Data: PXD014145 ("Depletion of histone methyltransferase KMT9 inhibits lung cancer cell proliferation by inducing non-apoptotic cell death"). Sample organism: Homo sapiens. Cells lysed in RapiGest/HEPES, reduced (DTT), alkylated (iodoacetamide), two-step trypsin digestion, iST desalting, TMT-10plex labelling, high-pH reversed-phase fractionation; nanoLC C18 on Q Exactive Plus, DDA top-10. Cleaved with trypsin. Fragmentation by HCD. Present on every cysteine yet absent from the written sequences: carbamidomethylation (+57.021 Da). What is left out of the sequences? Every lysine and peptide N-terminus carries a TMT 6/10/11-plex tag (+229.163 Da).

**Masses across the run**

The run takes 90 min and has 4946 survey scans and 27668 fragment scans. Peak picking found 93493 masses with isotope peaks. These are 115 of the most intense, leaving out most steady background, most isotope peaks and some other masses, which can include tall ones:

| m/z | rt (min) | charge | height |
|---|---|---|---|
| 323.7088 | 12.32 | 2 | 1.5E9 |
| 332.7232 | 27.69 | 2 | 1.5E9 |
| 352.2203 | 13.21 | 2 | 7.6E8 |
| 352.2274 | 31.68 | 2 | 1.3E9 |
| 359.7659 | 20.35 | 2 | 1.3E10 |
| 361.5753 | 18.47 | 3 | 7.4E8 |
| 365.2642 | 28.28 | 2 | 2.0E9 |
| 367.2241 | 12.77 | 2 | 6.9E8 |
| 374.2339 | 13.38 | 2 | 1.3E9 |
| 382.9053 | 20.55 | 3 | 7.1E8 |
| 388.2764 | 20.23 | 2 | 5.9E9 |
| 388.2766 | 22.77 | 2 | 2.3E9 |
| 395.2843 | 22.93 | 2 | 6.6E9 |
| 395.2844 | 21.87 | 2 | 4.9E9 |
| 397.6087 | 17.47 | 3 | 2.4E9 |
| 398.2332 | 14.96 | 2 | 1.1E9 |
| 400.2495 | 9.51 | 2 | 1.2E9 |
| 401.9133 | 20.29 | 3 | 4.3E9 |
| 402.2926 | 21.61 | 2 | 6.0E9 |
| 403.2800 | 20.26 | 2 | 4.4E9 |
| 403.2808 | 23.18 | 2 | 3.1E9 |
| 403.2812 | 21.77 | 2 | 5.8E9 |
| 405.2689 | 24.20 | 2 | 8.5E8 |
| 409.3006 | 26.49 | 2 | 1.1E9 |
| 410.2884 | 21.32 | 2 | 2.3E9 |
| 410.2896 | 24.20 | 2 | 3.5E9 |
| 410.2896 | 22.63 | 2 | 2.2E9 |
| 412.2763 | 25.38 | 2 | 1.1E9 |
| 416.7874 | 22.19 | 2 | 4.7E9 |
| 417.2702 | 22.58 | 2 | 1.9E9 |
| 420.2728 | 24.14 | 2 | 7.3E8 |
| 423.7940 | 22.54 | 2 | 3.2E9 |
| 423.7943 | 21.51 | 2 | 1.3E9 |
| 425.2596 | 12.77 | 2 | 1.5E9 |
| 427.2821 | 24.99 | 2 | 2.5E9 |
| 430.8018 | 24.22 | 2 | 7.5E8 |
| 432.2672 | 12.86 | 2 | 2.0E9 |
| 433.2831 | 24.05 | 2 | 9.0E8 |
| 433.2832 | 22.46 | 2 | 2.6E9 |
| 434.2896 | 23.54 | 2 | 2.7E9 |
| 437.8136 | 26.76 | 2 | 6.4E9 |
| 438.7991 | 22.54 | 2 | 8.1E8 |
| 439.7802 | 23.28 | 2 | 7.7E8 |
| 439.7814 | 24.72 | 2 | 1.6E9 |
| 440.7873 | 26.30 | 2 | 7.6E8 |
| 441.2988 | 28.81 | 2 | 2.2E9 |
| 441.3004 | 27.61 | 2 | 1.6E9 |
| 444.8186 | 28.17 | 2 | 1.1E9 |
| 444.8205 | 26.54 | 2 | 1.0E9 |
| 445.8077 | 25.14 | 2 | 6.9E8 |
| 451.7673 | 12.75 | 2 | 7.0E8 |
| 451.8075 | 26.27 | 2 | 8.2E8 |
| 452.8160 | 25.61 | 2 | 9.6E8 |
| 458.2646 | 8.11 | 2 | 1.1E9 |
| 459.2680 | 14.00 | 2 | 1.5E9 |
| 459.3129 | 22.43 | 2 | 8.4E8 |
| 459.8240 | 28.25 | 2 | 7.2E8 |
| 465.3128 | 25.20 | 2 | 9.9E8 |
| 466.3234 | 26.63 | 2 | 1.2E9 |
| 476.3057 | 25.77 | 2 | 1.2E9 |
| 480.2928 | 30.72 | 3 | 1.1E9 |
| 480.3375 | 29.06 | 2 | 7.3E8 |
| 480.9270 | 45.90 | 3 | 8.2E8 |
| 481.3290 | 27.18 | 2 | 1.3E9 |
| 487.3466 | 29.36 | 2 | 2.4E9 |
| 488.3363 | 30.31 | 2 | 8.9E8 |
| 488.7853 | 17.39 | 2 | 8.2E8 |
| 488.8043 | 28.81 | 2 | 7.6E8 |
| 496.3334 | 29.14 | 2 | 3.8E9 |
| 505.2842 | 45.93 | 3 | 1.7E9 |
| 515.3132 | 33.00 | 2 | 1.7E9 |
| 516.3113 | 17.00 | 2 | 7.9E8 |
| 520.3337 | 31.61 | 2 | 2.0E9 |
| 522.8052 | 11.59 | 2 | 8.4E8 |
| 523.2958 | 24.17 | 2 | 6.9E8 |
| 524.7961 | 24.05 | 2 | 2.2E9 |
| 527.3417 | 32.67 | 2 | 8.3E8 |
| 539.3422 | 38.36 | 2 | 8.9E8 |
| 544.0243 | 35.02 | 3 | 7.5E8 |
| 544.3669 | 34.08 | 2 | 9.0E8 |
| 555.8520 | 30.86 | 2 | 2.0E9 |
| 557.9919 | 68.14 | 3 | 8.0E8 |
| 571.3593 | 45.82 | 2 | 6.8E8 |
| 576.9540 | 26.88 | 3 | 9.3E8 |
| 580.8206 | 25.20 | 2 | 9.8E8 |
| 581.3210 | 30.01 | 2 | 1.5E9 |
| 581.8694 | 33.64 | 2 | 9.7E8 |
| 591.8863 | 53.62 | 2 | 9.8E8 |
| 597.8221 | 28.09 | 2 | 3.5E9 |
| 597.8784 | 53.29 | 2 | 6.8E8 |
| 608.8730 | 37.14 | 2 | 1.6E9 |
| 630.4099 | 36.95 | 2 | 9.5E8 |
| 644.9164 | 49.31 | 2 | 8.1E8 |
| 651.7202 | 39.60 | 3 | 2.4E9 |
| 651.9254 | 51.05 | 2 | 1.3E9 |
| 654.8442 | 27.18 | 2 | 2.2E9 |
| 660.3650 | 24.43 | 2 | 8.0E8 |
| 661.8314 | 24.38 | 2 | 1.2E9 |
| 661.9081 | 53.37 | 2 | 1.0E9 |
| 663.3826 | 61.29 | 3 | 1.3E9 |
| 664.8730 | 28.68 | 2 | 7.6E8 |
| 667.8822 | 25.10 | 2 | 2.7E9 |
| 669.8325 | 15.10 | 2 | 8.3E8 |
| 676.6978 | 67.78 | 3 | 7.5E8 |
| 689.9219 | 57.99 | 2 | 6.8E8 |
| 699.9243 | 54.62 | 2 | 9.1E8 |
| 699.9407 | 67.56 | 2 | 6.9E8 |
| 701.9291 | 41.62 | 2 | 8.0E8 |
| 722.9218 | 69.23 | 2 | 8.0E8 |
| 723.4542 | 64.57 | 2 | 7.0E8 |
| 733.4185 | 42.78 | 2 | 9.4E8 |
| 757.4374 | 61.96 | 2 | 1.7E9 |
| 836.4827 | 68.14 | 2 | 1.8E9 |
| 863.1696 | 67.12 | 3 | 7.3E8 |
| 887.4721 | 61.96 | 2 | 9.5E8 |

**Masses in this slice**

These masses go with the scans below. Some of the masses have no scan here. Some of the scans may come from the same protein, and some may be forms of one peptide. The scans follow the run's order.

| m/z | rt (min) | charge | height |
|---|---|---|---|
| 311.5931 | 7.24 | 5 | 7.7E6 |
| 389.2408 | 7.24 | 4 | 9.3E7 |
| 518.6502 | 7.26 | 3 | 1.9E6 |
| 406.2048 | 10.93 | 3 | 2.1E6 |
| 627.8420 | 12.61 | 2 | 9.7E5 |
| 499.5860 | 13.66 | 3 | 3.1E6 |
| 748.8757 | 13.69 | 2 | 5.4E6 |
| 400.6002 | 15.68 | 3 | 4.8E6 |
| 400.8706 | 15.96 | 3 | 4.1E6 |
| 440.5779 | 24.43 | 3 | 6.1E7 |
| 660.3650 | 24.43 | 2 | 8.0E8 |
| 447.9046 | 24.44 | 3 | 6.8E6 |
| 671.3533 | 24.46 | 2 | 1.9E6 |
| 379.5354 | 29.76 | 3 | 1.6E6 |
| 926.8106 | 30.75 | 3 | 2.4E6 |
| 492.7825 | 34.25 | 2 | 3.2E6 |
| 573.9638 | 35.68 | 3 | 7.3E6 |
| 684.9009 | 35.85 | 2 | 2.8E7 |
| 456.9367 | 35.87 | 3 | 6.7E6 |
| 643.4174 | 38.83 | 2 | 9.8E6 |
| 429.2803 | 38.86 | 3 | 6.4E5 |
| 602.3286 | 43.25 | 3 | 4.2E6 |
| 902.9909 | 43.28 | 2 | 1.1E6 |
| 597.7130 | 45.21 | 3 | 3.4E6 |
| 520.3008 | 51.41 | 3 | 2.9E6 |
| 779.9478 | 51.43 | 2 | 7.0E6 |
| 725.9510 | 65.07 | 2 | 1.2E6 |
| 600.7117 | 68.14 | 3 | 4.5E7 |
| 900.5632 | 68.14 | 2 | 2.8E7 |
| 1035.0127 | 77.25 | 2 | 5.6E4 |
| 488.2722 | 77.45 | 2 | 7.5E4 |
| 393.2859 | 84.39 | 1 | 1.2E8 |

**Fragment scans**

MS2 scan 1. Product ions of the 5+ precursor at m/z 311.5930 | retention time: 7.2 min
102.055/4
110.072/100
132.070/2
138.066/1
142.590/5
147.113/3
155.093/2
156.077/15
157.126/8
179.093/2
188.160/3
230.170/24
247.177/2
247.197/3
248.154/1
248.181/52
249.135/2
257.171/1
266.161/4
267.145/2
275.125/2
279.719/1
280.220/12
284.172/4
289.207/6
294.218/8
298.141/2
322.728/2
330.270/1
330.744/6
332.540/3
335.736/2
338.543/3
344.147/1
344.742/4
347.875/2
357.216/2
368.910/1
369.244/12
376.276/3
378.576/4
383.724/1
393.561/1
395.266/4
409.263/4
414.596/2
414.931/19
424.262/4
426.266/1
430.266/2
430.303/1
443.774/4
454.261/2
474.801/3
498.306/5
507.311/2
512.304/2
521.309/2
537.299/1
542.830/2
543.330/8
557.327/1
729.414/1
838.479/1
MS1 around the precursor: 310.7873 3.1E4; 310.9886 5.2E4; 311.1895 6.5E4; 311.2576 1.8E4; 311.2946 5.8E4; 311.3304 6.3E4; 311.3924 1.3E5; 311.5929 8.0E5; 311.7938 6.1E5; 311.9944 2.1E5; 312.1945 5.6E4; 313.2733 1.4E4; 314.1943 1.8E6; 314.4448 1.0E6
Leading candidate: KTESHHK
Reliability: 0.95
Source protein: Histone H2A type 1-B/E (H2AC4, P04908) (or a close relative)
Matched peaks: imm. E = 102.055 | imm. H = 110.072 | cleaved tag = 230.170 | y2 2+ = 257.171 | b1 2+ = 294.218 | b2-H2O 2+ = 335.736 | b2 2+ = 344.742 | b5 3+ = 347.875 | y1 = 376.276 | b6 3+ = 393.561 | b3 2+ = 409.263 | b4-H2O 2+ = 443.774 | b5-H2O 2+ = 512.304 | b5 2+ = 521.309

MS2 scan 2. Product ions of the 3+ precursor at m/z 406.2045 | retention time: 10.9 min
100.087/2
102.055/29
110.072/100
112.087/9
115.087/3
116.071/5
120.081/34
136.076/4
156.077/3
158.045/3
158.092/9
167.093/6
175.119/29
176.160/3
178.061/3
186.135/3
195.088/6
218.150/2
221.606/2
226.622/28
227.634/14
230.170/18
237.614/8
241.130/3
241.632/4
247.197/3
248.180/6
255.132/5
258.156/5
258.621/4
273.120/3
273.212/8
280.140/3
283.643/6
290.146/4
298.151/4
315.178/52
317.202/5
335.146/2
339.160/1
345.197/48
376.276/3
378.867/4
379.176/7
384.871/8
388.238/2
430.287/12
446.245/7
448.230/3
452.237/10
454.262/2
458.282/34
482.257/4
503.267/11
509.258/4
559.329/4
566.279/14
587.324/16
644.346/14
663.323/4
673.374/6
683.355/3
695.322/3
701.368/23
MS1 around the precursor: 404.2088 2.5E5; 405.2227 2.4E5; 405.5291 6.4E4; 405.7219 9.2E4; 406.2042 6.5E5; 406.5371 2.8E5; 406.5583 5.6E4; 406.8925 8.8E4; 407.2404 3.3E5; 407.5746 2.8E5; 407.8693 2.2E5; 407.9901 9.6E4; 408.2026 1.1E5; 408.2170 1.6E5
Leading candidate: DLEGGHGM(+15.99)R
Reliability: 0.99
Source protein: Probable ATP-dependent RNA helicase DDX28 (DDX28, Q9NUL7)
Matched peaks: imm. E = 102.055 | imm. H = 110.072 | imm. R-NH3 = 112.087 | y1-NH3 = 158.092 | int. GH-CO = 167.093 | y1 = 175.119 | int. GH = 195.088 | y4-CH4SO 2+ = 226.622 | cleaved tag = 230.170 | y2-CH4SO = 258.156 | y4 2+ = 258.621 | y3-CH4SO = 315.178 | a1 = 317.202 | b1 = 345.197 | y3 = 379.176 | precursor-CH4SO 3+ = 384.871 | a2 = 430.287 | b7 2+ = 448.230 | y4-CH4SO = 452.237 | b2 = 458.282 | y5-CH4SO = 509.258 | a3 = 559.329 | y6-CH4SO = 566.279 | b3 = 587.324 | b4 = 644.346 | a5 = 673.374 | b5-H2O = 683.355 | y7-CH4SO = 695.322 | b5 = 701.368

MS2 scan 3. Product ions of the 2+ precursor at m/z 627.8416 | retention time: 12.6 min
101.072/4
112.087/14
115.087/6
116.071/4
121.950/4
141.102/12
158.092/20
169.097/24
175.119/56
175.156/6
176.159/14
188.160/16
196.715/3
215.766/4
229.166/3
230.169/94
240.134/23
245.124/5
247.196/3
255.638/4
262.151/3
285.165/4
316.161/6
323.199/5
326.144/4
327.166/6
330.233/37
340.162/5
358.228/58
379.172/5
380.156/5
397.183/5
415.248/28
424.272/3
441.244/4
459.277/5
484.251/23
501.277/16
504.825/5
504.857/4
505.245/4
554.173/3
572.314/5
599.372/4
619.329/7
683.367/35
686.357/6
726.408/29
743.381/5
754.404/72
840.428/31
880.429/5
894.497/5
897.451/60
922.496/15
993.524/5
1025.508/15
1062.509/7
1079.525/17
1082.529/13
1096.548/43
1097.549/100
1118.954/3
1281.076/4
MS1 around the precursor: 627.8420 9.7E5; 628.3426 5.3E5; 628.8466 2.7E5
Leading candidate: QGPGGGAPAASR
Reliability: 0.99
Source protein: Pleckstrin homology domain-containing family G member 2 (PLEKHG2, Q9H7P9)
Matched peaks: imm. Q = 101.072 | imm. R-NH3 = 112.087 | int. AP-CO = 141.102 | y1-NH3 = 158.092 | int. AP = 169.097 | y1 = 175.119 | cleaved tag = 230.169 | int. APA = 240.134 | y2-NH3 = 245.124 | y2 = 262.151 | y3-NH3 = 316.161 | int. PAAS = 327.166 | a1 = 330.233 | int. PGGGA = 340.162 | b1 = 358.228 | b2 = 415.248 | y5-NH3 = 484.251 | y5 = 501.277 | y6 = 572.314 | precursor-NH3 2+ = 619.329 | b6 = 683.367 | y8 = 686.357 | a7 = 726.408 | y9 = 743.381 | b7 = 754.404 | y10 = 840.428 | y11-NH3 = 880.429 | a9 = 894.497 | y11 = 897.451 | b9 = 922.496 | b10 = 993.524

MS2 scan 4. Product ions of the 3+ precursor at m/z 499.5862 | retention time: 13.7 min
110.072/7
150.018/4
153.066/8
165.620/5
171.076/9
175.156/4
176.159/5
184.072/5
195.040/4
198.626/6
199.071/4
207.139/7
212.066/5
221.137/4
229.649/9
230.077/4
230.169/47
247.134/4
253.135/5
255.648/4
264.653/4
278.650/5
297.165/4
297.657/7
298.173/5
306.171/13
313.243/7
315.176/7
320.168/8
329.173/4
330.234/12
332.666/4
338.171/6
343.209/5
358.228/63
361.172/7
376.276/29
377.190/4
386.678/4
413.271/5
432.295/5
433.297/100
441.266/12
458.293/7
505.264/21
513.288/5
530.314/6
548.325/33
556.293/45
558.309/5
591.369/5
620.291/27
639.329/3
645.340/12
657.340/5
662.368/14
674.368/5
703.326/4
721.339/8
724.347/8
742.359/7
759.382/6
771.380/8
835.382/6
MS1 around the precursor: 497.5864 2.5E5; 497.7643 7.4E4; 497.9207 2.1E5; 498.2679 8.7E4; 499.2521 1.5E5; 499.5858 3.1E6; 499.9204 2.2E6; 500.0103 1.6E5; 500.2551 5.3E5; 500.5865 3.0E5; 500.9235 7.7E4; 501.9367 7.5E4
Leading candidate: QM(+15.99)DTNNDGK
Reliability: 0.99
Source protein: Neuron-specific calcium-binding protein hippocalcin (HPCA, P84074) (or a close relative)
Matched peaks: int. ND = 230.077 | cleaved tag = 230.169 | a1 = 330.234 | b1 = 358.228 | y1 = 376.276 | y2 = 433.297 | b2-CH4SO = 441.266 | b2 = 505.264 | y3-H2O = 530.314 | y3 = 548.325 | b3-CH4SO = 556.293 | b3 = 620.291 | y4-NH3 = 645.340 | b4-CH4SO = 657.340 | y4 = 662.368 | b4-H2O = 703.326 | b4 = 721.339 | y5-NH3 = 759.382 | b5-CH4SO = 771.380 | b5 = 835.382

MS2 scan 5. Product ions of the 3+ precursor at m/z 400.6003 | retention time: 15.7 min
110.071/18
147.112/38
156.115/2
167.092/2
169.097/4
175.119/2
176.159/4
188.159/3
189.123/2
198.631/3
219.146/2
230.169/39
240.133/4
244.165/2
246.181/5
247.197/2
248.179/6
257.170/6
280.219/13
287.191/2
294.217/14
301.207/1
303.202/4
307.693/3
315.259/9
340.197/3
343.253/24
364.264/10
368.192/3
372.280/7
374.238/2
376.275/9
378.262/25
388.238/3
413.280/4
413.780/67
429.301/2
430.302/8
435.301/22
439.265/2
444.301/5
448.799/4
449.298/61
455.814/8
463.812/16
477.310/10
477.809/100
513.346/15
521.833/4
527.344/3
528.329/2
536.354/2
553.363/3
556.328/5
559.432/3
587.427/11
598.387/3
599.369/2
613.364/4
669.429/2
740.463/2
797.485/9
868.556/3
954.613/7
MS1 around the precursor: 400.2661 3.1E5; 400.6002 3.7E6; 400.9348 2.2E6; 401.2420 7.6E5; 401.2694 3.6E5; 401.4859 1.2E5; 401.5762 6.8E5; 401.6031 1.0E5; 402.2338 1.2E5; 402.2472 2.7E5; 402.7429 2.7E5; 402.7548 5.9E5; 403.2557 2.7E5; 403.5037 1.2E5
Leading candidate: unassigned

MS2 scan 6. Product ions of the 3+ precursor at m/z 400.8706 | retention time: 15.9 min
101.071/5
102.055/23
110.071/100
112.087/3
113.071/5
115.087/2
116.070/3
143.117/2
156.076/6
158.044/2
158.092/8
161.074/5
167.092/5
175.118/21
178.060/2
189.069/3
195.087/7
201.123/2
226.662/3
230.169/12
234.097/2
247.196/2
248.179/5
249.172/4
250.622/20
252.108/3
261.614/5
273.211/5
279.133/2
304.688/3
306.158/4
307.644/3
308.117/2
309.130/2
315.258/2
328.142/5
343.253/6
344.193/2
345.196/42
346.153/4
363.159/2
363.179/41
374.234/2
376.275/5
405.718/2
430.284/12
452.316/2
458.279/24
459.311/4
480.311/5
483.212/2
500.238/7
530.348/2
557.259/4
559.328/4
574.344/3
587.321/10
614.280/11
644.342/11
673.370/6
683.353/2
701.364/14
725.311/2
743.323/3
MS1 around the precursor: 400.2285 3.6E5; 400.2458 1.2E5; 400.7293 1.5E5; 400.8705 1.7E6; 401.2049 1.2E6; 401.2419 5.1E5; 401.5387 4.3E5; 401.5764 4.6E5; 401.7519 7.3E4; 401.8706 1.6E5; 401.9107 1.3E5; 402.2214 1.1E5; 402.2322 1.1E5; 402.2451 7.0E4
Compared with scan 2, the neutral mass is about 16.00 Da lighter. The peaks in common include scan 2's b1, b2, b3, b4, b5 and y1. Shifted by that mass, divided by the ion's charge: scan 2's y3 to 363.179, y4 2+ to 250.622.
Leading candidate: DLEGGHGMR
Reliability: 0.99
Source protein: Probable ATP-dependent RNA helicase DDX28 (DDX28, Q9NUL7)
Matched peaks: imm. E = 102.055 | imm. H = 110.071 | imm. R-NH3 = 112.087 | y1-NH3 = 158.092 | int. GM-CO = 161.074 | int. GH-CO = 167.092 | y1 = 175.118 | int. GM = 189.069 | int. GH = 195.087 | cleaved tag = 230.169 | y4 2+ = 250.622 | int. GGH = 252.108 | y5 2+ = 279.133 | y2 = 306.158 | y6 2+ = 307.644 | int. GGHG = 309.130 | b1 = 345.196 | y3-NH3 = 346.153 | y7-H2O 2+ = 363.159 | y3 = 363.179 | a2 = 430.284 | b2 = 458.279 | y4-NH3 = 483.212 | y4 = 500.238 | y5 = 557.259 | a3 = 559.328 | b3 = 587.321 | y6 = 614.280 | b4 = 644.342 | a5 = 673.370 | b5-H2O = 683.353 | b5 = 701.364 | y7-H2O = 725.311 | y7 = 743.323

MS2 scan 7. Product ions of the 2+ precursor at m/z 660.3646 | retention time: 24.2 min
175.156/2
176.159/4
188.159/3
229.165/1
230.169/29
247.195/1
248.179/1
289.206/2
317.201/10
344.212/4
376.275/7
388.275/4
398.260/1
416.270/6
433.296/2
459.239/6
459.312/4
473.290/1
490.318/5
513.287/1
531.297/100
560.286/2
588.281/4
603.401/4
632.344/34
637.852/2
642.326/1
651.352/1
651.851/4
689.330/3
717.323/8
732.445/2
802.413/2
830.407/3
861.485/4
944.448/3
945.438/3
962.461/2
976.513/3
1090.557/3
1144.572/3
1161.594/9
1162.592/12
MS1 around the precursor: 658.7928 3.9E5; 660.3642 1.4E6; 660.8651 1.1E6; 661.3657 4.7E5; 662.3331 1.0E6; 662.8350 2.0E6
Leading candidate: NDEELNK
Reliability: 0.99
Source protein: Histone H2A type 1-B/E (H2AC4, P04908) (or a close relative)
Matched peaks: cleaved tag = 230.169 | b1 = 344.212 | y1 = 376.275 | b2 = 459.239 | y2-NH3 = 473.290 | y2 = 490.318 | a3 = 560.286 | b3 = 588.281 | y3 = 603.401 | precursor-H2O 2+ = 651.352 | precursor-NH3 2+ = 651.851 | a4 = 689.330 | b4 = 717.323 | y4 = 732.445 | a5 = 802.413 | b5 = 830.407 | y5 = 861.485 | b6 = 944.448 | y6 = 976.513

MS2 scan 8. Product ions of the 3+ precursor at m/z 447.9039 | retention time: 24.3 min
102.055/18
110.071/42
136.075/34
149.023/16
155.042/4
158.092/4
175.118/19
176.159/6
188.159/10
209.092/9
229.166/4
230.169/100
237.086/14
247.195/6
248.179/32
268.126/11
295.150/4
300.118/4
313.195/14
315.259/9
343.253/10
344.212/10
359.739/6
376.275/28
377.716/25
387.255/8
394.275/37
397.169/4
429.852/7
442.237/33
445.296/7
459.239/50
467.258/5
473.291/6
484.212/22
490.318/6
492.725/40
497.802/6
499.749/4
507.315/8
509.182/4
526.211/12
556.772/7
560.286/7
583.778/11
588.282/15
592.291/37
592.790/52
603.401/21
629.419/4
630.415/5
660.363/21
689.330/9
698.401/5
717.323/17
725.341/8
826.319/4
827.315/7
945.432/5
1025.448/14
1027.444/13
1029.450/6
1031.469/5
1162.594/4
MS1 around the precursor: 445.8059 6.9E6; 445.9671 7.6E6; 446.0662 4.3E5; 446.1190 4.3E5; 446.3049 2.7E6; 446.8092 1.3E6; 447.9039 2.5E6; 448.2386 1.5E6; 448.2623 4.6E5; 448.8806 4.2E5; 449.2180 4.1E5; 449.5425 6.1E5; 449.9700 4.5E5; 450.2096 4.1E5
Relative to scan 7, the neutral mass is about 21.98 Da heavier. Shared peaks include scan 7's b1, b2, b3, y1, y2 and y3.
Leading candidate: NDEELNK plus a sodium ion in place of a proton (+21.982 Da), site not determined
Reliability: 0.90
Source protein: Histone H2A type 1-B/E (H2AC4, P04908) (or a close relative)
Matched peaks: imm. E = 102.055 | cleaved tag = 230.169 | b1 = 344.212 | y1 = 376.275 | y4 2+ = 377.716 | y5 2+ = 442.237 | b2 = 459.239 | y2-NH3 = 473.291 | y2 = 490.318 | y6 2+ = 499.749 | int. DEE(+21.98)L = 509.182 | a3 = 560.286 | b3 = 588.282 | y3 = 603.401

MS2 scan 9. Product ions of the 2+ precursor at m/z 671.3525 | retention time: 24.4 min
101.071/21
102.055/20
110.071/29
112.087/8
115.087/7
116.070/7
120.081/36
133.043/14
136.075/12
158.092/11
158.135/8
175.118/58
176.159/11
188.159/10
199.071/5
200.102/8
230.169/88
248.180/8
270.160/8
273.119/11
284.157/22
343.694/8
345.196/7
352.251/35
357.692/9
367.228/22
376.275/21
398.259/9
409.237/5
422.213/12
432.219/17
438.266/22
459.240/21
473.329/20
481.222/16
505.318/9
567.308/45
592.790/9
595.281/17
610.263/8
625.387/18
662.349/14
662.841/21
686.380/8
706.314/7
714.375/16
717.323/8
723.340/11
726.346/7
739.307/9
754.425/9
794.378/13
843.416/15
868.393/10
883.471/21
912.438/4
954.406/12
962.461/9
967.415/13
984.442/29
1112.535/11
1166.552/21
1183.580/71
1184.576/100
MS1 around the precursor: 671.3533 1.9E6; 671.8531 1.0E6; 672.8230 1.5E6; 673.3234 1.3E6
Leading candidate: NDEELNK + a sodium ion in place of a proton (+21.982 Da) (site open)
Reliability: 0.40
Source protein: Histone H2A type 1-B/E (H2AC4, P04908) (or a close relative), if the peptide is right
Matched peaks: imm. E = 102.055 | cleaved tag = 230.169 | y1 = 376.275 | b2 = 459.240 | b3 = 610.263 | precursor-H2O 2+ = 662.349 | precursor-NH3 2+ = 662.841 | b4 = 739.307 | y5 = 883.471

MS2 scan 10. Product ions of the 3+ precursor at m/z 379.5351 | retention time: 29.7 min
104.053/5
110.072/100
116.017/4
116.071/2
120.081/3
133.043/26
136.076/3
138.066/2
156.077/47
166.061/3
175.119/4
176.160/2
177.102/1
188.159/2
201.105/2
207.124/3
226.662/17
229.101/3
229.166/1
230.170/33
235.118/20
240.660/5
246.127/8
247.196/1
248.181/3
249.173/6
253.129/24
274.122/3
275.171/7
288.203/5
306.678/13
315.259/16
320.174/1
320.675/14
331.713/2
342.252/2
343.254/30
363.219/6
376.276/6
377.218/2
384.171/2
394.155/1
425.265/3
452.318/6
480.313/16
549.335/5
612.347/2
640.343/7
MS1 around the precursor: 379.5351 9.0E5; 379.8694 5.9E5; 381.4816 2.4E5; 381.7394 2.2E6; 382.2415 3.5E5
Leading candidate: LHCIMPH
Reliability: 0.95
Source protein: Probable ATP-dependent RNA helicase DDX28 (DDX28, Q9NUL7)
Matched peaks: imm. M = 104.053 | imm. H = 110.072 | imm. C(cam) = 133.043 | y1-H2O = 138.066 | y1 = 156.077 | int. MP-CO = 201.105 | int. MP = 229.101 | cleaved tag = 230.170 | y2-H2O = 235.118 | b2 2+ = 240.660 | int. CI-CO = 246.127 | y2 = 253.129 | int. CI = 274.122 | a1 = 315.259 | b3 2+ = 320.675 | b1 = 343.254 | b4 2+ = 377.218 | y3 = 384.171 | a2 = 452.318 | b2 = 480.313 | a3 = 612.347 | b3 = 640.343

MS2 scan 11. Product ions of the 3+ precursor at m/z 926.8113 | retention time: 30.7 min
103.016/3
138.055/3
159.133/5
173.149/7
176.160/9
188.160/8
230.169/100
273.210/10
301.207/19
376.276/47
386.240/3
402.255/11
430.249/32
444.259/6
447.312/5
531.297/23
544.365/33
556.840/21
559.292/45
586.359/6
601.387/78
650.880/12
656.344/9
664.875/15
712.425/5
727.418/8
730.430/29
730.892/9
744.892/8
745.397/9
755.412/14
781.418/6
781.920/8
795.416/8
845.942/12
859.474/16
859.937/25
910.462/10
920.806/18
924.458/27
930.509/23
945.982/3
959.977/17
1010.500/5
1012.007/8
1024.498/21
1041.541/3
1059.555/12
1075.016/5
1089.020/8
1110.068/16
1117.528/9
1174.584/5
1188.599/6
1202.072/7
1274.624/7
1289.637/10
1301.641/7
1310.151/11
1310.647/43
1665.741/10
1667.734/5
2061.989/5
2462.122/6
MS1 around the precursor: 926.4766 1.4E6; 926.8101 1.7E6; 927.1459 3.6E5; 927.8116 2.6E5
Leading candidate: AEEPVKSECTEEAEEGPAK via the M+1 peak
Reliability: 0.99
Source protein: Nuclear receptor corepressor 2 (NCOR2, Q9Y618)
Matched peaks: cleaved tag = 230.169 | a1 = 273.210 | b1 = 301.207 | y1 = 376.276 | a2 = 402.255 | b2 = 430.249 | y2 = 447.312 | a3 = 531.297 | y3 = 544.365 | b6 2+ = 556.840 | b3 = 559.292 | y4 = 601.387 | b4 = 656.344 | b8 2+ = 664.875 | y5-H2O = 712.425 | a5 = 727.418 | y5 = 730.430 | b9 2+ = 744.892 | b9 2+ M+1 = 745.397 | b5 = 755.412 | b10 2+ = 795.416 | y6 = 859.474 | b11 2+ = 859.937 | precursor-NH3 3+ = 920.806 | b12 2+ = 924.458 | y7 = 930.509 | b13 2+ = 959.977 | y14 2+ = 1012.007 | b14 2+ = 1024.498 | y8-H2O = 1041.541 | y8 = 1059.555 | b15 2+ = 1089.020 | y16 2+ = 1110.068 | b16 2+ = 1117.528 | y17 2+ = 1174.584 | y9 = 1188.599 | y10 = 1289.637 | y13 = 1665.741

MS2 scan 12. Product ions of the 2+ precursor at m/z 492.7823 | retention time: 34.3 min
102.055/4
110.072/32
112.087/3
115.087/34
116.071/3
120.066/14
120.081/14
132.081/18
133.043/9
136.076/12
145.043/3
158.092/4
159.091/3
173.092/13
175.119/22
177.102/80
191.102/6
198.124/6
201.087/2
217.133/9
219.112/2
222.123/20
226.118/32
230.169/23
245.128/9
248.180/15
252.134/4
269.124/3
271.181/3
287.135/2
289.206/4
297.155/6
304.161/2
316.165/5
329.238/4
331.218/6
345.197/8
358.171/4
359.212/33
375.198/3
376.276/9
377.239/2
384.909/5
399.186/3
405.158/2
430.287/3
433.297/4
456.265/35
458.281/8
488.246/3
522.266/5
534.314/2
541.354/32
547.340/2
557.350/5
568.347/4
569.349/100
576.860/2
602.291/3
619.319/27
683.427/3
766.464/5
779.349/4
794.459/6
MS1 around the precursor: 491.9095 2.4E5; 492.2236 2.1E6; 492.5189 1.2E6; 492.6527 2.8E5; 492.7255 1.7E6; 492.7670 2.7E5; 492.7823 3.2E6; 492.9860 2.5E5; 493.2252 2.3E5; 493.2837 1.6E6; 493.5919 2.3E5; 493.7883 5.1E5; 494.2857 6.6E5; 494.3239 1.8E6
Leading candidate: EPLPQAT
Reliability: 0.90
Source protein: Probable ATP-dependent RNA helicase DDX28 (DDX28, Q9NUL7)
Matched peaks: y1-H2O = 102.055 | y1 = 120.066 | y2-H2O = 173.092 | y2 = 191.102 | cleaved tag = 230.169 | int. PQA = 297.155 | a1 = 331.218 | b1 = 359.212 | y4-NH3 = 399.186 | b2 = 456.265 | a3 = 541.354 | b3 = 569.349 | a5 = 766.464 | b5 = 794.459

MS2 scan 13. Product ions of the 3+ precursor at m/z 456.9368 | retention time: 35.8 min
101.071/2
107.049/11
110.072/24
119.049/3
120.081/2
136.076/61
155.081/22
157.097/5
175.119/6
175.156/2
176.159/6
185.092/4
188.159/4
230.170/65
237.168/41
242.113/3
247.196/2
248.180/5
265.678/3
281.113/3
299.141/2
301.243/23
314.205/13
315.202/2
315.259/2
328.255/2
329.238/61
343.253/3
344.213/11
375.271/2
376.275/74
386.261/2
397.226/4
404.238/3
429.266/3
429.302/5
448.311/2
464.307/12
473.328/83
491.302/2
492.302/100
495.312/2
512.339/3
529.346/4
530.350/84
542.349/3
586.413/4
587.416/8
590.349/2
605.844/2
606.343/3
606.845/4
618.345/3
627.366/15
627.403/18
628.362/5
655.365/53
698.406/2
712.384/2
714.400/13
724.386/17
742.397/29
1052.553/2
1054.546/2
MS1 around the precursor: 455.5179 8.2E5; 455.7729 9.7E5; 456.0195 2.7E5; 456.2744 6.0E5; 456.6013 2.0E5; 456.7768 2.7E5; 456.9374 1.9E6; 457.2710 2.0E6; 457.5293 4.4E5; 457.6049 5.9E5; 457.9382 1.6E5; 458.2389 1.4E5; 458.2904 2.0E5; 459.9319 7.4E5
Leading candidate: VYYSPGPK
Reliability: 0.99
Source protein: Protein SCO1 homolog, mitochondrial (SCO1, O75880)
Matched peaks: imm. Y = 136.076 | int. PG = 155.081 | int. SP-CO = 157.097 | int. SP = 185.092 | cleaved tag = 230.170 | y2 2+ = 237.168 | int. SPG = 242.113 | y3 2+ = 265.678 | a1 = 301.243 | y4 2+ = 314.205 | b1 = 329.238 | y1 = 376.275 | a2 = 464.307 | y2 = 473.328 | b2 = 492.302 | y3-H2O = 512.339 | y3 = 530.350 | a3 = 627.366 | y4 = 627.403 | b3 = 655.365 | a4 = 714.400 | b4-H2O = 724.386 | b4 = 742.397

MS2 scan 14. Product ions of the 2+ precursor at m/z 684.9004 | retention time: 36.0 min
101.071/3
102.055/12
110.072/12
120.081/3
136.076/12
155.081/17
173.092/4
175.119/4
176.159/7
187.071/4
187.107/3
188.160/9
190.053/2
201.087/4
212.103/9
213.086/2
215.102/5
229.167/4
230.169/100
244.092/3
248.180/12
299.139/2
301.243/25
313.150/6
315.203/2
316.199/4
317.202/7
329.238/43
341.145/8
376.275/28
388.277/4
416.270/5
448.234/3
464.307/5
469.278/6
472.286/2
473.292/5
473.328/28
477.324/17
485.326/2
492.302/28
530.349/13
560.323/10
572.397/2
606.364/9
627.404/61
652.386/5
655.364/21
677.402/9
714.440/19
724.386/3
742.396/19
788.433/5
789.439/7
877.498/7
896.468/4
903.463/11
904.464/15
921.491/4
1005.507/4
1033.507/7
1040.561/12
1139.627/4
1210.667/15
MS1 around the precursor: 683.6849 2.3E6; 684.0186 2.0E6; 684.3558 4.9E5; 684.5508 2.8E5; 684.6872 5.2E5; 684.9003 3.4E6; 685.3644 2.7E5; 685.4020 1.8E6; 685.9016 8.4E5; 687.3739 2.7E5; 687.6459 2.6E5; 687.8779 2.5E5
Same neutral mass as scan 13, in a different charge state and at about the same time. Recurring here: that scan's b1, b2, b3, b4, y1, y2, y3 and y4.
Leading candidate: VYYSPGPK
Reliability: 0.99
Source protein: Protein SCO1 homolog, mitochondrial (SCO1, O75880)
Matched peaks: imm. Y = 136.076 | int. PG = 155.081 | cleaved tag = 230.169 | a1 = 301.243 | b1 = 329.238 | y1 = 376.275 | a2 = 464.307 | y2 = 473.328 | b2 = 492.302 | y3 = 530.349 | y4 = 627.404 | b3 = 655.364 | y5 = 714.440 | b4-H2O = 724.386 | b4 = 742.396 | y6 = 877.498 | b6 = 896.468 | y7 = 1040.561

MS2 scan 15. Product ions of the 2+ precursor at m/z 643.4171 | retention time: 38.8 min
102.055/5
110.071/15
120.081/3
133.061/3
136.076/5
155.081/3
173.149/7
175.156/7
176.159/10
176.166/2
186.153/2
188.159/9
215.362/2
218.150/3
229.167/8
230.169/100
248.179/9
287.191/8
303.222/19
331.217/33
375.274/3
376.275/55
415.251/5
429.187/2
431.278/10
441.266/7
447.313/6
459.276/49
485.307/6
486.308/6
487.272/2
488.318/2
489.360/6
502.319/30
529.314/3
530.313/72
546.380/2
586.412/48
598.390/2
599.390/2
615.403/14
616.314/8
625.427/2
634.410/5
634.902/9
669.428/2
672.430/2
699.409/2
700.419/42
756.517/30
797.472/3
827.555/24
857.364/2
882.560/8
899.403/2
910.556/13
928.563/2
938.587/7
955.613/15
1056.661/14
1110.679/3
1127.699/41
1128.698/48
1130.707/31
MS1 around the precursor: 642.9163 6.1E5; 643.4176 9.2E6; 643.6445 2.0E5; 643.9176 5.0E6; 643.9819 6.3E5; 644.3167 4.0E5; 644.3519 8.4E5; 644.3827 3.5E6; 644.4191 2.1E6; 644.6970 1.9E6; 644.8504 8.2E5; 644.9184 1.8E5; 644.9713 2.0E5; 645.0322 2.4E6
Leading candidate: TQALGPLK
Reliability: 0.99
Source protein: Nuclear receptor corepressor 2 (NCOR2, Q9Y618)
Matched peaks: int. GP = 155.081 | cleaved tag = 230.169 | a1 = 303.222 | b1 = 331.217 | y1 = 376.275 | a2 = 431.278 | b2-H2O = 441.266 | b2 = 459.276 | y2 = 489.360 | a3 = 502.319 | b3 = 530.313 | y3 = 586.412 | y4-H2O = 625.427 | precursor-H2O 2+ = 634.410 | precursor-NH3 2+ = 634.902 | b5 = 700.419 | y5 = 756.517 | b6 = 797.472 | y6 = 827.555 | a7 = 882.560 | b7 = 910.556 | y7-NH3 = 938.587 | y7 = 955.613

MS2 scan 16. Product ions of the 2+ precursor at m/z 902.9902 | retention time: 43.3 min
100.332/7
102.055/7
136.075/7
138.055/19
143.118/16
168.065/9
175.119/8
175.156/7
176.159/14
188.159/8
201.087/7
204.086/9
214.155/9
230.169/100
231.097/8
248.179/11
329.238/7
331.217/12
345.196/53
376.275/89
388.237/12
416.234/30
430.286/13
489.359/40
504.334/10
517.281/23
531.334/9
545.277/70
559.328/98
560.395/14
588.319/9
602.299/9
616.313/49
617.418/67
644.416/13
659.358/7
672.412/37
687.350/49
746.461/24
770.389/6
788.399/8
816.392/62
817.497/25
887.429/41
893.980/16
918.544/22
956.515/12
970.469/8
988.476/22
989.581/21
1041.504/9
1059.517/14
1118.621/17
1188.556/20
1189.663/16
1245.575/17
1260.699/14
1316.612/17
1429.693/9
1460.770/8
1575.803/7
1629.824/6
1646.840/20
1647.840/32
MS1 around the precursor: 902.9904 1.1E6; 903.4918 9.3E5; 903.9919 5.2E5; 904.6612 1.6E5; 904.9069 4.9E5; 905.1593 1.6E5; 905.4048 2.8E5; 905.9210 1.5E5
Leading candidate: DAEAAEATAEGALK
Reliability: 0.99
Source protein: Nuclear receptor corepressor 2 (NCOR2, Q9Y618)
Matched peaks: imm. E = 102.055 | int. AE = 201.087 | cleaved tag = 230.169 | b1 = 345.196 | y1 = 376.275 | a2 = 388.237 | b2 = 416.234 | y2 = 489.359 | a3 = 517.281 | b3 = 545.277 | y3 = 560.395 | a4 = 588.319 | b4 = 616.313 | y4 = 617.418 | a5 = 659.358 | b5 = 687.350 | y5 = 746.461 | a6 = 788.399 | b6 = 816.392 | y6 = 817.497 | b7 = 887.429 | precursor-H2O 2+ = 893.980 | y7 = 918.544 | b8-H2O = 970.469 | b8 = 988.476 | y8 = 989.581 | b9-H2O = 1041.504 | b9 = 1059.517 | y9 = 1118.621 | b10 = 1188.556 | y10 = 1189.663 | b11 = 1245.575 | y11 = 1260.699 | b12 = 1316.612 | b13 = 1429.693 | y13 = 1460.770

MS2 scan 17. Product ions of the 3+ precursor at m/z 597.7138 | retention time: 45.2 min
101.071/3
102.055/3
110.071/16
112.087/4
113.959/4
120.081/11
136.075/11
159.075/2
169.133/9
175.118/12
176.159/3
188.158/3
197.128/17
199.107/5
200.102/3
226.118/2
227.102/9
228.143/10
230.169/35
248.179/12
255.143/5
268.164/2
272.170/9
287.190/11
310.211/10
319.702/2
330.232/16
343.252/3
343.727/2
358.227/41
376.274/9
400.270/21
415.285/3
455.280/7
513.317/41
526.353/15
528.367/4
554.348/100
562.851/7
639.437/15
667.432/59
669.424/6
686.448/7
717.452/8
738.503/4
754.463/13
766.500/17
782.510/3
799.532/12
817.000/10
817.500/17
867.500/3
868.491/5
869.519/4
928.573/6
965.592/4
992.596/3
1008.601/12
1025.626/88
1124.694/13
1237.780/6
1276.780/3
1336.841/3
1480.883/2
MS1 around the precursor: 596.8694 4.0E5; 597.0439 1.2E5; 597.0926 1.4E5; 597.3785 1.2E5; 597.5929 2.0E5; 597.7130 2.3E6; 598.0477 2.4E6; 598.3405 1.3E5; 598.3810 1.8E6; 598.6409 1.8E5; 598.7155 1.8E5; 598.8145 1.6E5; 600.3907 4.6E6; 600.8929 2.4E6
Leading candidate: GAPVIVPELGKPR
Reliability: 0.99
Source protein: Nuclear receptor corepressor 2 (NCOR2, Q9Y618)
Matched peaks: imm. E = 102.055 | imm. R-NH3 = 112.087 | int. PV-CO = 169.133 | y1 = 175.118 | int. PV = 197.128 | int. PE-CO = 199.107 | int. PE = 227.102 | cleaved tag = 230.169 | y2-NH3 = 255.143 | int. APV = 268.164 | y2 = 272.170 | b1 = 287.190 | int. PVI = 310.211 | a2 = 330.232 | y4 2+ = 343.727 | b2 = 358.227 | y5 2+ = 400.270 | int. GK = 415.285 | b3 = 455.280 | y7 2+ = 513.317 | a4 = 526.353 | int. LGK = 528.367 | b4 = 554.348 | y8 2+ = 562.851 | a5 = 639.437 | b5 = 667.432 | y4-NH3 = 669.424 | y4 = 686.448 | y11 2+ = 717.452 | a6 = 738.503 | int. PELGK = 754.463 | b6 = 766.500 | y5-NH3 = 782.510 | y5 = 799.532 | y6 = 928.573 | b8 = 992.596 | y7-NH3 = 1008.601 | y7 = 1025.626 | y8 = 1124.694 | y9 = 1237.780 | y10 = 1336.841

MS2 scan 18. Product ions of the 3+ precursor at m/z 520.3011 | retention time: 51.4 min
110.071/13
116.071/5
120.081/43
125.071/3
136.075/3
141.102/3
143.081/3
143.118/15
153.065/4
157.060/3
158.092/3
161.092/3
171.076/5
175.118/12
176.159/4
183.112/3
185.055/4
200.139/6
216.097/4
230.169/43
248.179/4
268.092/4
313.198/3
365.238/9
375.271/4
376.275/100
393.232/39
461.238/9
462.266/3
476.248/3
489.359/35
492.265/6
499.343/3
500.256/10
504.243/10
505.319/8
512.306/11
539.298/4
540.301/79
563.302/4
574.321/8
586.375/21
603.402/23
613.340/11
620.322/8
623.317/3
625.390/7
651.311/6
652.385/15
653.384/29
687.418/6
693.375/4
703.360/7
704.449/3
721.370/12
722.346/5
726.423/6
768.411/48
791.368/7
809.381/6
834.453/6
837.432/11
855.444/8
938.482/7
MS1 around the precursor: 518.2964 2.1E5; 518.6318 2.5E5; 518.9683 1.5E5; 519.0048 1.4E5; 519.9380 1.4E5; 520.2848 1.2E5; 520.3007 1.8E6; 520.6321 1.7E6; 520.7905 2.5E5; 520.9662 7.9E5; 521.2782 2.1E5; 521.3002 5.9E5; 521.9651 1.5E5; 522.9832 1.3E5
Leading candidate: YFIDSTNLK
Reliability: 0.99
Source protein: Zinc finger protein 593 (ZNF593, O00488)
Matched peaks: imm. F = 120.081 | imm. Y = 136.075 | int. TN = 216.097 | cleaved tag = 230.169 | a1 = 365.238 | y1 = 376.275 | b1 = 393.232 | y2 = 489.359 | a2 = 512.306 | b2 = 540.301 | y3-NH3 = 586.375 | y3 = 603.402 | a3 = 625.390 | b3 = 653.384 | y4-NH3 = 687.418 | y4 = 704.449 | b4 = 768.411 | b5-H2O = 837.432 | b5 = 855.444 | b6-H2O = 938.482
Looks chimeric with: NCFASVFEK (3+, m/z 520.61): b2 = 504.243 | y2 = 505.319 | b3 = 651.311 | y3 = 652.385 | b4 = 722.346 | b5 = 809.381

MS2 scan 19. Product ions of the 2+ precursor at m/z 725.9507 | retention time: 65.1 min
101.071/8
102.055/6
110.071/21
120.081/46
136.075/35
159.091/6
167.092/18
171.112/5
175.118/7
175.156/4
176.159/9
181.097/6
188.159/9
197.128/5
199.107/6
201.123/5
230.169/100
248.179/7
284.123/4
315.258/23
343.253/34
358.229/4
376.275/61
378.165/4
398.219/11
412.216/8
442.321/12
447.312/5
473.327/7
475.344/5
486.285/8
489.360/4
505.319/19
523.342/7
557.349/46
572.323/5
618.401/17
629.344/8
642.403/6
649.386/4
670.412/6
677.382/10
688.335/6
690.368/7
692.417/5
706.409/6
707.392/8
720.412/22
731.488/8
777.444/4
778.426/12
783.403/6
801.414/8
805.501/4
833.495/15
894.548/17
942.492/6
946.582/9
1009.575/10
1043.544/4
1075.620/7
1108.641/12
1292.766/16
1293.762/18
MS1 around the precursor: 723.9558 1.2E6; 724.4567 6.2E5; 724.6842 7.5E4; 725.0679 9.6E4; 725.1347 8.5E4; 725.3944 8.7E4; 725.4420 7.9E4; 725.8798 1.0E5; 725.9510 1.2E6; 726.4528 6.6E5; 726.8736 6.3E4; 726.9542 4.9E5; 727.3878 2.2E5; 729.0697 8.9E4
Leading candidate: LVDYILEK
Reliability: 0.65
Other candidates: IVDYLLEK 0.35
Source protein: Probable ATP-dependent RNA helicase DDX28 (DDX28, Q9NUL7) (or a close relative)
Matched peaks, taking the likeliest candidate: imm. E = 102.055 | imm. Y = 136.075 | cleaved tag = 230.169 | a1 = 315.258 | b1 = 343.253 | y1 = 376.275 | int. VDY = 378.165 | b2 = 442.321 | y2 = 505.319 | b3 = 557.349 | y3 = 618.401 | a4 = 692.417 | b4 = 720.412 | y4 = 731.488 | a5 = 805.501 | b5 = 833.495 | y5 = 894.548 | b6 = 946.582 | y6 = 1009.575 | b7 = 1075.620 | y7 = 1108.641

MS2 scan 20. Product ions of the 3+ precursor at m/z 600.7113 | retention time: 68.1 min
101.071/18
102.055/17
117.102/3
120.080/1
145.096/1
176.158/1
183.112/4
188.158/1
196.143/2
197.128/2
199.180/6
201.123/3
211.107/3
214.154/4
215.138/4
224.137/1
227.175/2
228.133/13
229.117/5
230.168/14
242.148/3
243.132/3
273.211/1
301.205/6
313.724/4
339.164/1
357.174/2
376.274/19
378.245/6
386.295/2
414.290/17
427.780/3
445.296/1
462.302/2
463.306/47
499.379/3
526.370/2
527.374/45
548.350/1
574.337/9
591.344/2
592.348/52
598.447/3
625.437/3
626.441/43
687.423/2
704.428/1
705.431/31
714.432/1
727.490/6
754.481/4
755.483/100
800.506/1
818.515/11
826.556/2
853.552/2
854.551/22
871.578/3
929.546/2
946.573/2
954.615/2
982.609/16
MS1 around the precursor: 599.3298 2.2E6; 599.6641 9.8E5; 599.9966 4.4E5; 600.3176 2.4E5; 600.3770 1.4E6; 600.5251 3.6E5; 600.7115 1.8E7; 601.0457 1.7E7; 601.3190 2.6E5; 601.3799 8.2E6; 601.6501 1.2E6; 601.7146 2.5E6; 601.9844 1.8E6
Leading candidate: ALLVEVQLLESK
Reliability: 0.99
Source protein: 26S proteasome non-ATPase regulatory subunit 11 (PSMD11, O00231)
Matched peaks: imm. Q = 101.071 | imm. E = 102.055 | int. LL-CO = 199.180 | int. VE-CO = 201.123 | int. VE-H2O = 211.107 | int. QL-CO = 214.154 | int. LE-CO = 215.138 | int. LL = 227.175 | int. VQ = 228.133 | int. VE = 229.117 | cleaved tag = 230.168 | int. QL = 242.148 | int. LE = 243.132 | a1 = 273.211 | b1 = 301.205 | int. EVQ-H2O = 339.164 | int. EVQ = 357.174 | y1 = 376.274 | a2 = 386.295 | b2 = 414.290 | y2-H2O = 445.296 | y2 = 463.306 | a3 = 499.379 | b3 = 527.374 | y3-H2O = 574.337 | y3 = 592.348 | a4 = 598.447 | b4 = 626.441 | y4-H2O = 687.423 | y4 = 705.431 | a5 = 727.490 | b5 = 755.483 | y5-H2O = 800.506 | y5 = 818.515 | a6 = 826.556 | b6 = 854.551 | y6-NH3 = 929.546 | y6 = 946.573 | a7 = 954.615 | b7 = 982.609

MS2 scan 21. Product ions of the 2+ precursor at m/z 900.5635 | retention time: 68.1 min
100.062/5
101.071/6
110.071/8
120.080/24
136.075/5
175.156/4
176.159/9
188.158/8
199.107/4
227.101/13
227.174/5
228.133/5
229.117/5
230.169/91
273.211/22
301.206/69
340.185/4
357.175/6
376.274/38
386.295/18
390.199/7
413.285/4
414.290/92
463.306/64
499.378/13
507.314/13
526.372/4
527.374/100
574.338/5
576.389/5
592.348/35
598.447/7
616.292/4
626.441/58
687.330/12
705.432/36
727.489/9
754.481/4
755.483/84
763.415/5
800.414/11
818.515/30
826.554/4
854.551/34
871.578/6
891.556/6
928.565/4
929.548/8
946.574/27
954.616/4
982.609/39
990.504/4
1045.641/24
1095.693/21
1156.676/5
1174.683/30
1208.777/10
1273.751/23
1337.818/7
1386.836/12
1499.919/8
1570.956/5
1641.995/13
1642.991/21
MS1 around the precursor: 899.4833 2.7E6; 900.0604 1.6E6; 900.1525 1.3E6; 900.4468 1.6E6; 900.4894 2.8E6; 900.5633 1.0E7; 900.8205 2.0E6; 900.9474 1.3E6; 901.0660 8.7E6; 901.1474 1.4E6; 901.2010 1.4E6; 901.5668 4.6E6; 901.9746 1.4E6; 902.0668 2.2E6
Same neutral mass as scan 20, at another charge and at about the same time. Recurring here: that scan's b6, b7, y1, y2, y3, y4, y5 and y6.
Leading candidate: ALLVEVQLLESK
Reliability: 0.99
Source protein: 26S proteasome non-ATPase regulatory subunit 11 (PSMD11, O00231)
Matched peaks: imm. Q = 101.071 | int. LL = 227.174 | int. VQ = 228.133 | int. VE = 229.117 | cleaved tag = 230.169 | a1 = 273.211 | b1 = 301.206 | int. EVQ = 357.175 | y1 = 376.274 | a2 = 386.295 | b2 = 414.290 | y2 = 463.306 | a3 = 499.378 | b3 = 527.374 | y3-H2O = 574.338 | y3 = 592.348 | a4 = 598.447 | b4 = 626.441 | y4 = 705.432 | a5 = 727.489 | b5 = 755.483 | y5 = 818.515 | a6 = 826.554 | b6 = 854.551 | precursor-H2O 2+ = 891.556 | y6-H2O = 928.565 | y6-NH3 = 929.548 | y6 = 946.574 | a7 = 954.616 | b7 = 982.609 | y7 = 1045.641 | b8 = 1095.693 | y8-H2O = 1156.676 | y8 = 1174.683 | b9 = 1208.777 | y9 = 1273.751 | b10 = 1337.818 | y10 = 1386.836 | y11 = 1499.919

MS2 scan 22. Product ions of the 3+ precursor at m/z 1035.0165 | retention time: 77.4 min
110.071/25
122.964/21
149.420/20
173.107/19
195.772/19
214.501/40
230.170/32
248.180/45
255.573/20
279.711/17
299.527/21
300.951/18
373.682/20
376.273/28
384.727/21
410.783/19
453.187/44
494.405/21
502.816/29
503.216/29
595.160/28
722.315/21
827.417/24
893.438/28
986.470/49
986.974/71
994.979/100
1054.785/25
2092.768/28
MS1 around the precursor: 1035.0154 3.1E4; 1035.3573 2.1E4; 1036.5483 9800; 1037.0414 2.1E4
Leading candidate: unknown

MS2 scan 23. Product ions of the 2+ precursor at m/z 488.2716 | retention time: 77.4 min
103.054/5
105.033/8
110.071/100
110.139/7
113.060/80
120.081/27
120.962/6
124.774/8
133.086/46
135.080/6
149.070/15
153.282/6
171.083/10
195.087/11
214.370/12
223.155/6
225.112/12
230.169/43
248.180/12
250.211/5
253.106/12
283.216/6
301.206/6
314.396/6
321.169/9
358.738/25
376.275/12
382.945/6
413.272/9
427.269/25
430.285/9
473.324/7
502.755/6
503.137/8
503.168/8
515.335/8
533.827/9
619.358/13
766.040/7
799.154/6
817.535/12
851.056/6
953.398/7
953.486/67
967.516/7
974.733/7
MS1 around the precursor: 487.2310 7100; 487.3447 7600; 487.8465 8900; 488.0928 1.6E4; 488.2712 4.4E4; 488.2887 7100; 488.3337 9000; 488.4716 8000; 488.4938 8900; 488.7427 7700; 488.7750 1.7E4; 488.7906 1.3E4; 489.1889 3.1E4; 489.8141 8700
Leading candidate: unknown

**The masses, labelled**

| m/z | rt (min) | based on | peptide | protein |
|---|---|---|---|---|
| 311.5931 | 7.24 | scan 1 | KTESHHK | H2AC4 (or a close relative) |
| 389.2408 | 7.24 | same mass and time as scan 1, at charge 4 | KTESHHK | H2AC4 (or a close relative) |
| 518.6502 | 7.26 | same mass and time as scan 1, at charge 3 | KTESHHK | H2AC4 (or a close relative) |
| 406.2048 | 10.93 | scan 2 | DLEGGHGM(+15.99)R | DDX28 |
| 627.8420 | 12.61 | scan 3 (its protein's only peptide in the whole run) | QGPGGGAPAASR | PLEKHG2 (rests on one peptide) |
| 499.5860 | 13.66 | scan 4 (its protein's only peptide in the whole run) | QM(+15.99)DTNNDGK | HPCA (or a close relative) (rests on one peptide) |
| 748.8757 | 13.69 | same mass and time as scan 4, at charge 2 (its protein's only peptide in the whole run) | QM(+15.99)DTNNDGK | HPCA (or a close relative) (rests on one peptide) |
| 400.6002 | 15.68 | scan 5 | no label | - |
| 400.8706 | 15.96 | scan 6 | DLEGGHGMR | DDX28 |
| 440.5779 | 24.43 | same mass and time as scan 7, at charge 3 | NDEELNK | H2AC4 (or a close relative) |
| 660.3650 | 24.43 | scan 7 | NDEELNK | H2AC4 (or a close relative) |
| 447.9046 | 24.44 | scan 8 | NDEELNK + a sodium ion in place of a proton (+21.982 Da) (site open) | H2AC4 (or a close relative) |
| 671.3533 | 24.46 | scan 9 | NDEELNK with a sodium ion in place of a proton (+21.982 Da); the site is not settled (only a guess) | H2AC4 (or a close relative), if the peptide is right |
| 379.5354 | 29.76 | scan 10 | LHCIMPH | DDX28 |
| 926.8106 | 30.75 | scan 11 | AEEPVKSECTEEAEEGPAK via the M+1 peak | NCOR2 |
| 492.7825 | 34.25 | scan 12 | EPLPQAT | DDX28 |
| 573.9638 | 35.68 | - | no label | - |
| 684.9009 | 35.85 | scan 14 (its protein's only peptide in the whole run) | VYYSPGPK | SCO1 (rests on one peptide) |
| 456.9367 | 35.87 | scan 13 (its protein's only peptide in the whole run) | VYYSPGPK | SCO1 (rests on one peptide) |
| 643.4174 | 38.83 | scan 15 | TQALGPLK | NCOR2 |
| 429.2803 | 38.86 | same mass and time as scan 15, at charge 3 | TQALGPLK | NCOR2 |
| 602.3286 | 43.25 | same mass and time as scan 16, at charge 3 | DAEAAEATAEGALK | NCOR2 |
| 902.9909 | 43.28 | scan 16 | DAEAAEATAEGALK | NCOR2 |
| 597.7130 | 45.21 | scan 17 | GAPVIVPELGKPR | NCOR2 |
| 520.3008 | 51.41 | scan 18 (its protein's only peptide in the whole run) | YFIDSTNLK | ZNF593 (rests on one peptide) |
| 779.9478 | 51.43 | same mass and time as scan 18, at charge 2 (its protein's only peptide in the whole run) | YFIDSTNLK | ZNF593 (rests on one peptide) |
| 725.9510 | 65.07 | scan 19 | LVDYILEK (I or L uncertain) | DDX28 (or a close relative) |
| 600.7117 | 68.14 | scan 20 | ALLVEVQLLESK | PSMD11 |
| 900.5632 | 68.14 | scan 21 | ALLVEVQLLESK | PSMD11 |
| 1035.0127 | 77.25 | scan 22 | no label | - |
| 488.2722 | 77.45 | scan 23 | no label | - |
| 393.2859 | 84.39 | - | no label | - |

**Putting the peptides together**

- Scans 1, 7 and 8: 2 peptides of Histone H2A type 1-B/E (H2AC4, P04908). These scans cover residues 90-96 and 120-126 of its 130 residues. Each could also come from a close relative. Scan 9 may belong here too.
- Scans 2, 6, 10, 12 and 19: 4 peptides of Probable ATP-dependent RNA helicase DDX28 (DDX28, Q9NUL7). These scans cover residues 236-244, 299-306, 358-364 and 534-540 of its 540 residues. 1 of the peptides could also come from a close relative.
- Scans 11, 15, 16 and 17: 4 peptides of Nuclear receptor corepressor 2 (NCOR2, Q9Y618). These scans cover residues 858-876, 879-892, 1399-1406 and 1525-1537 of its 2514 residues.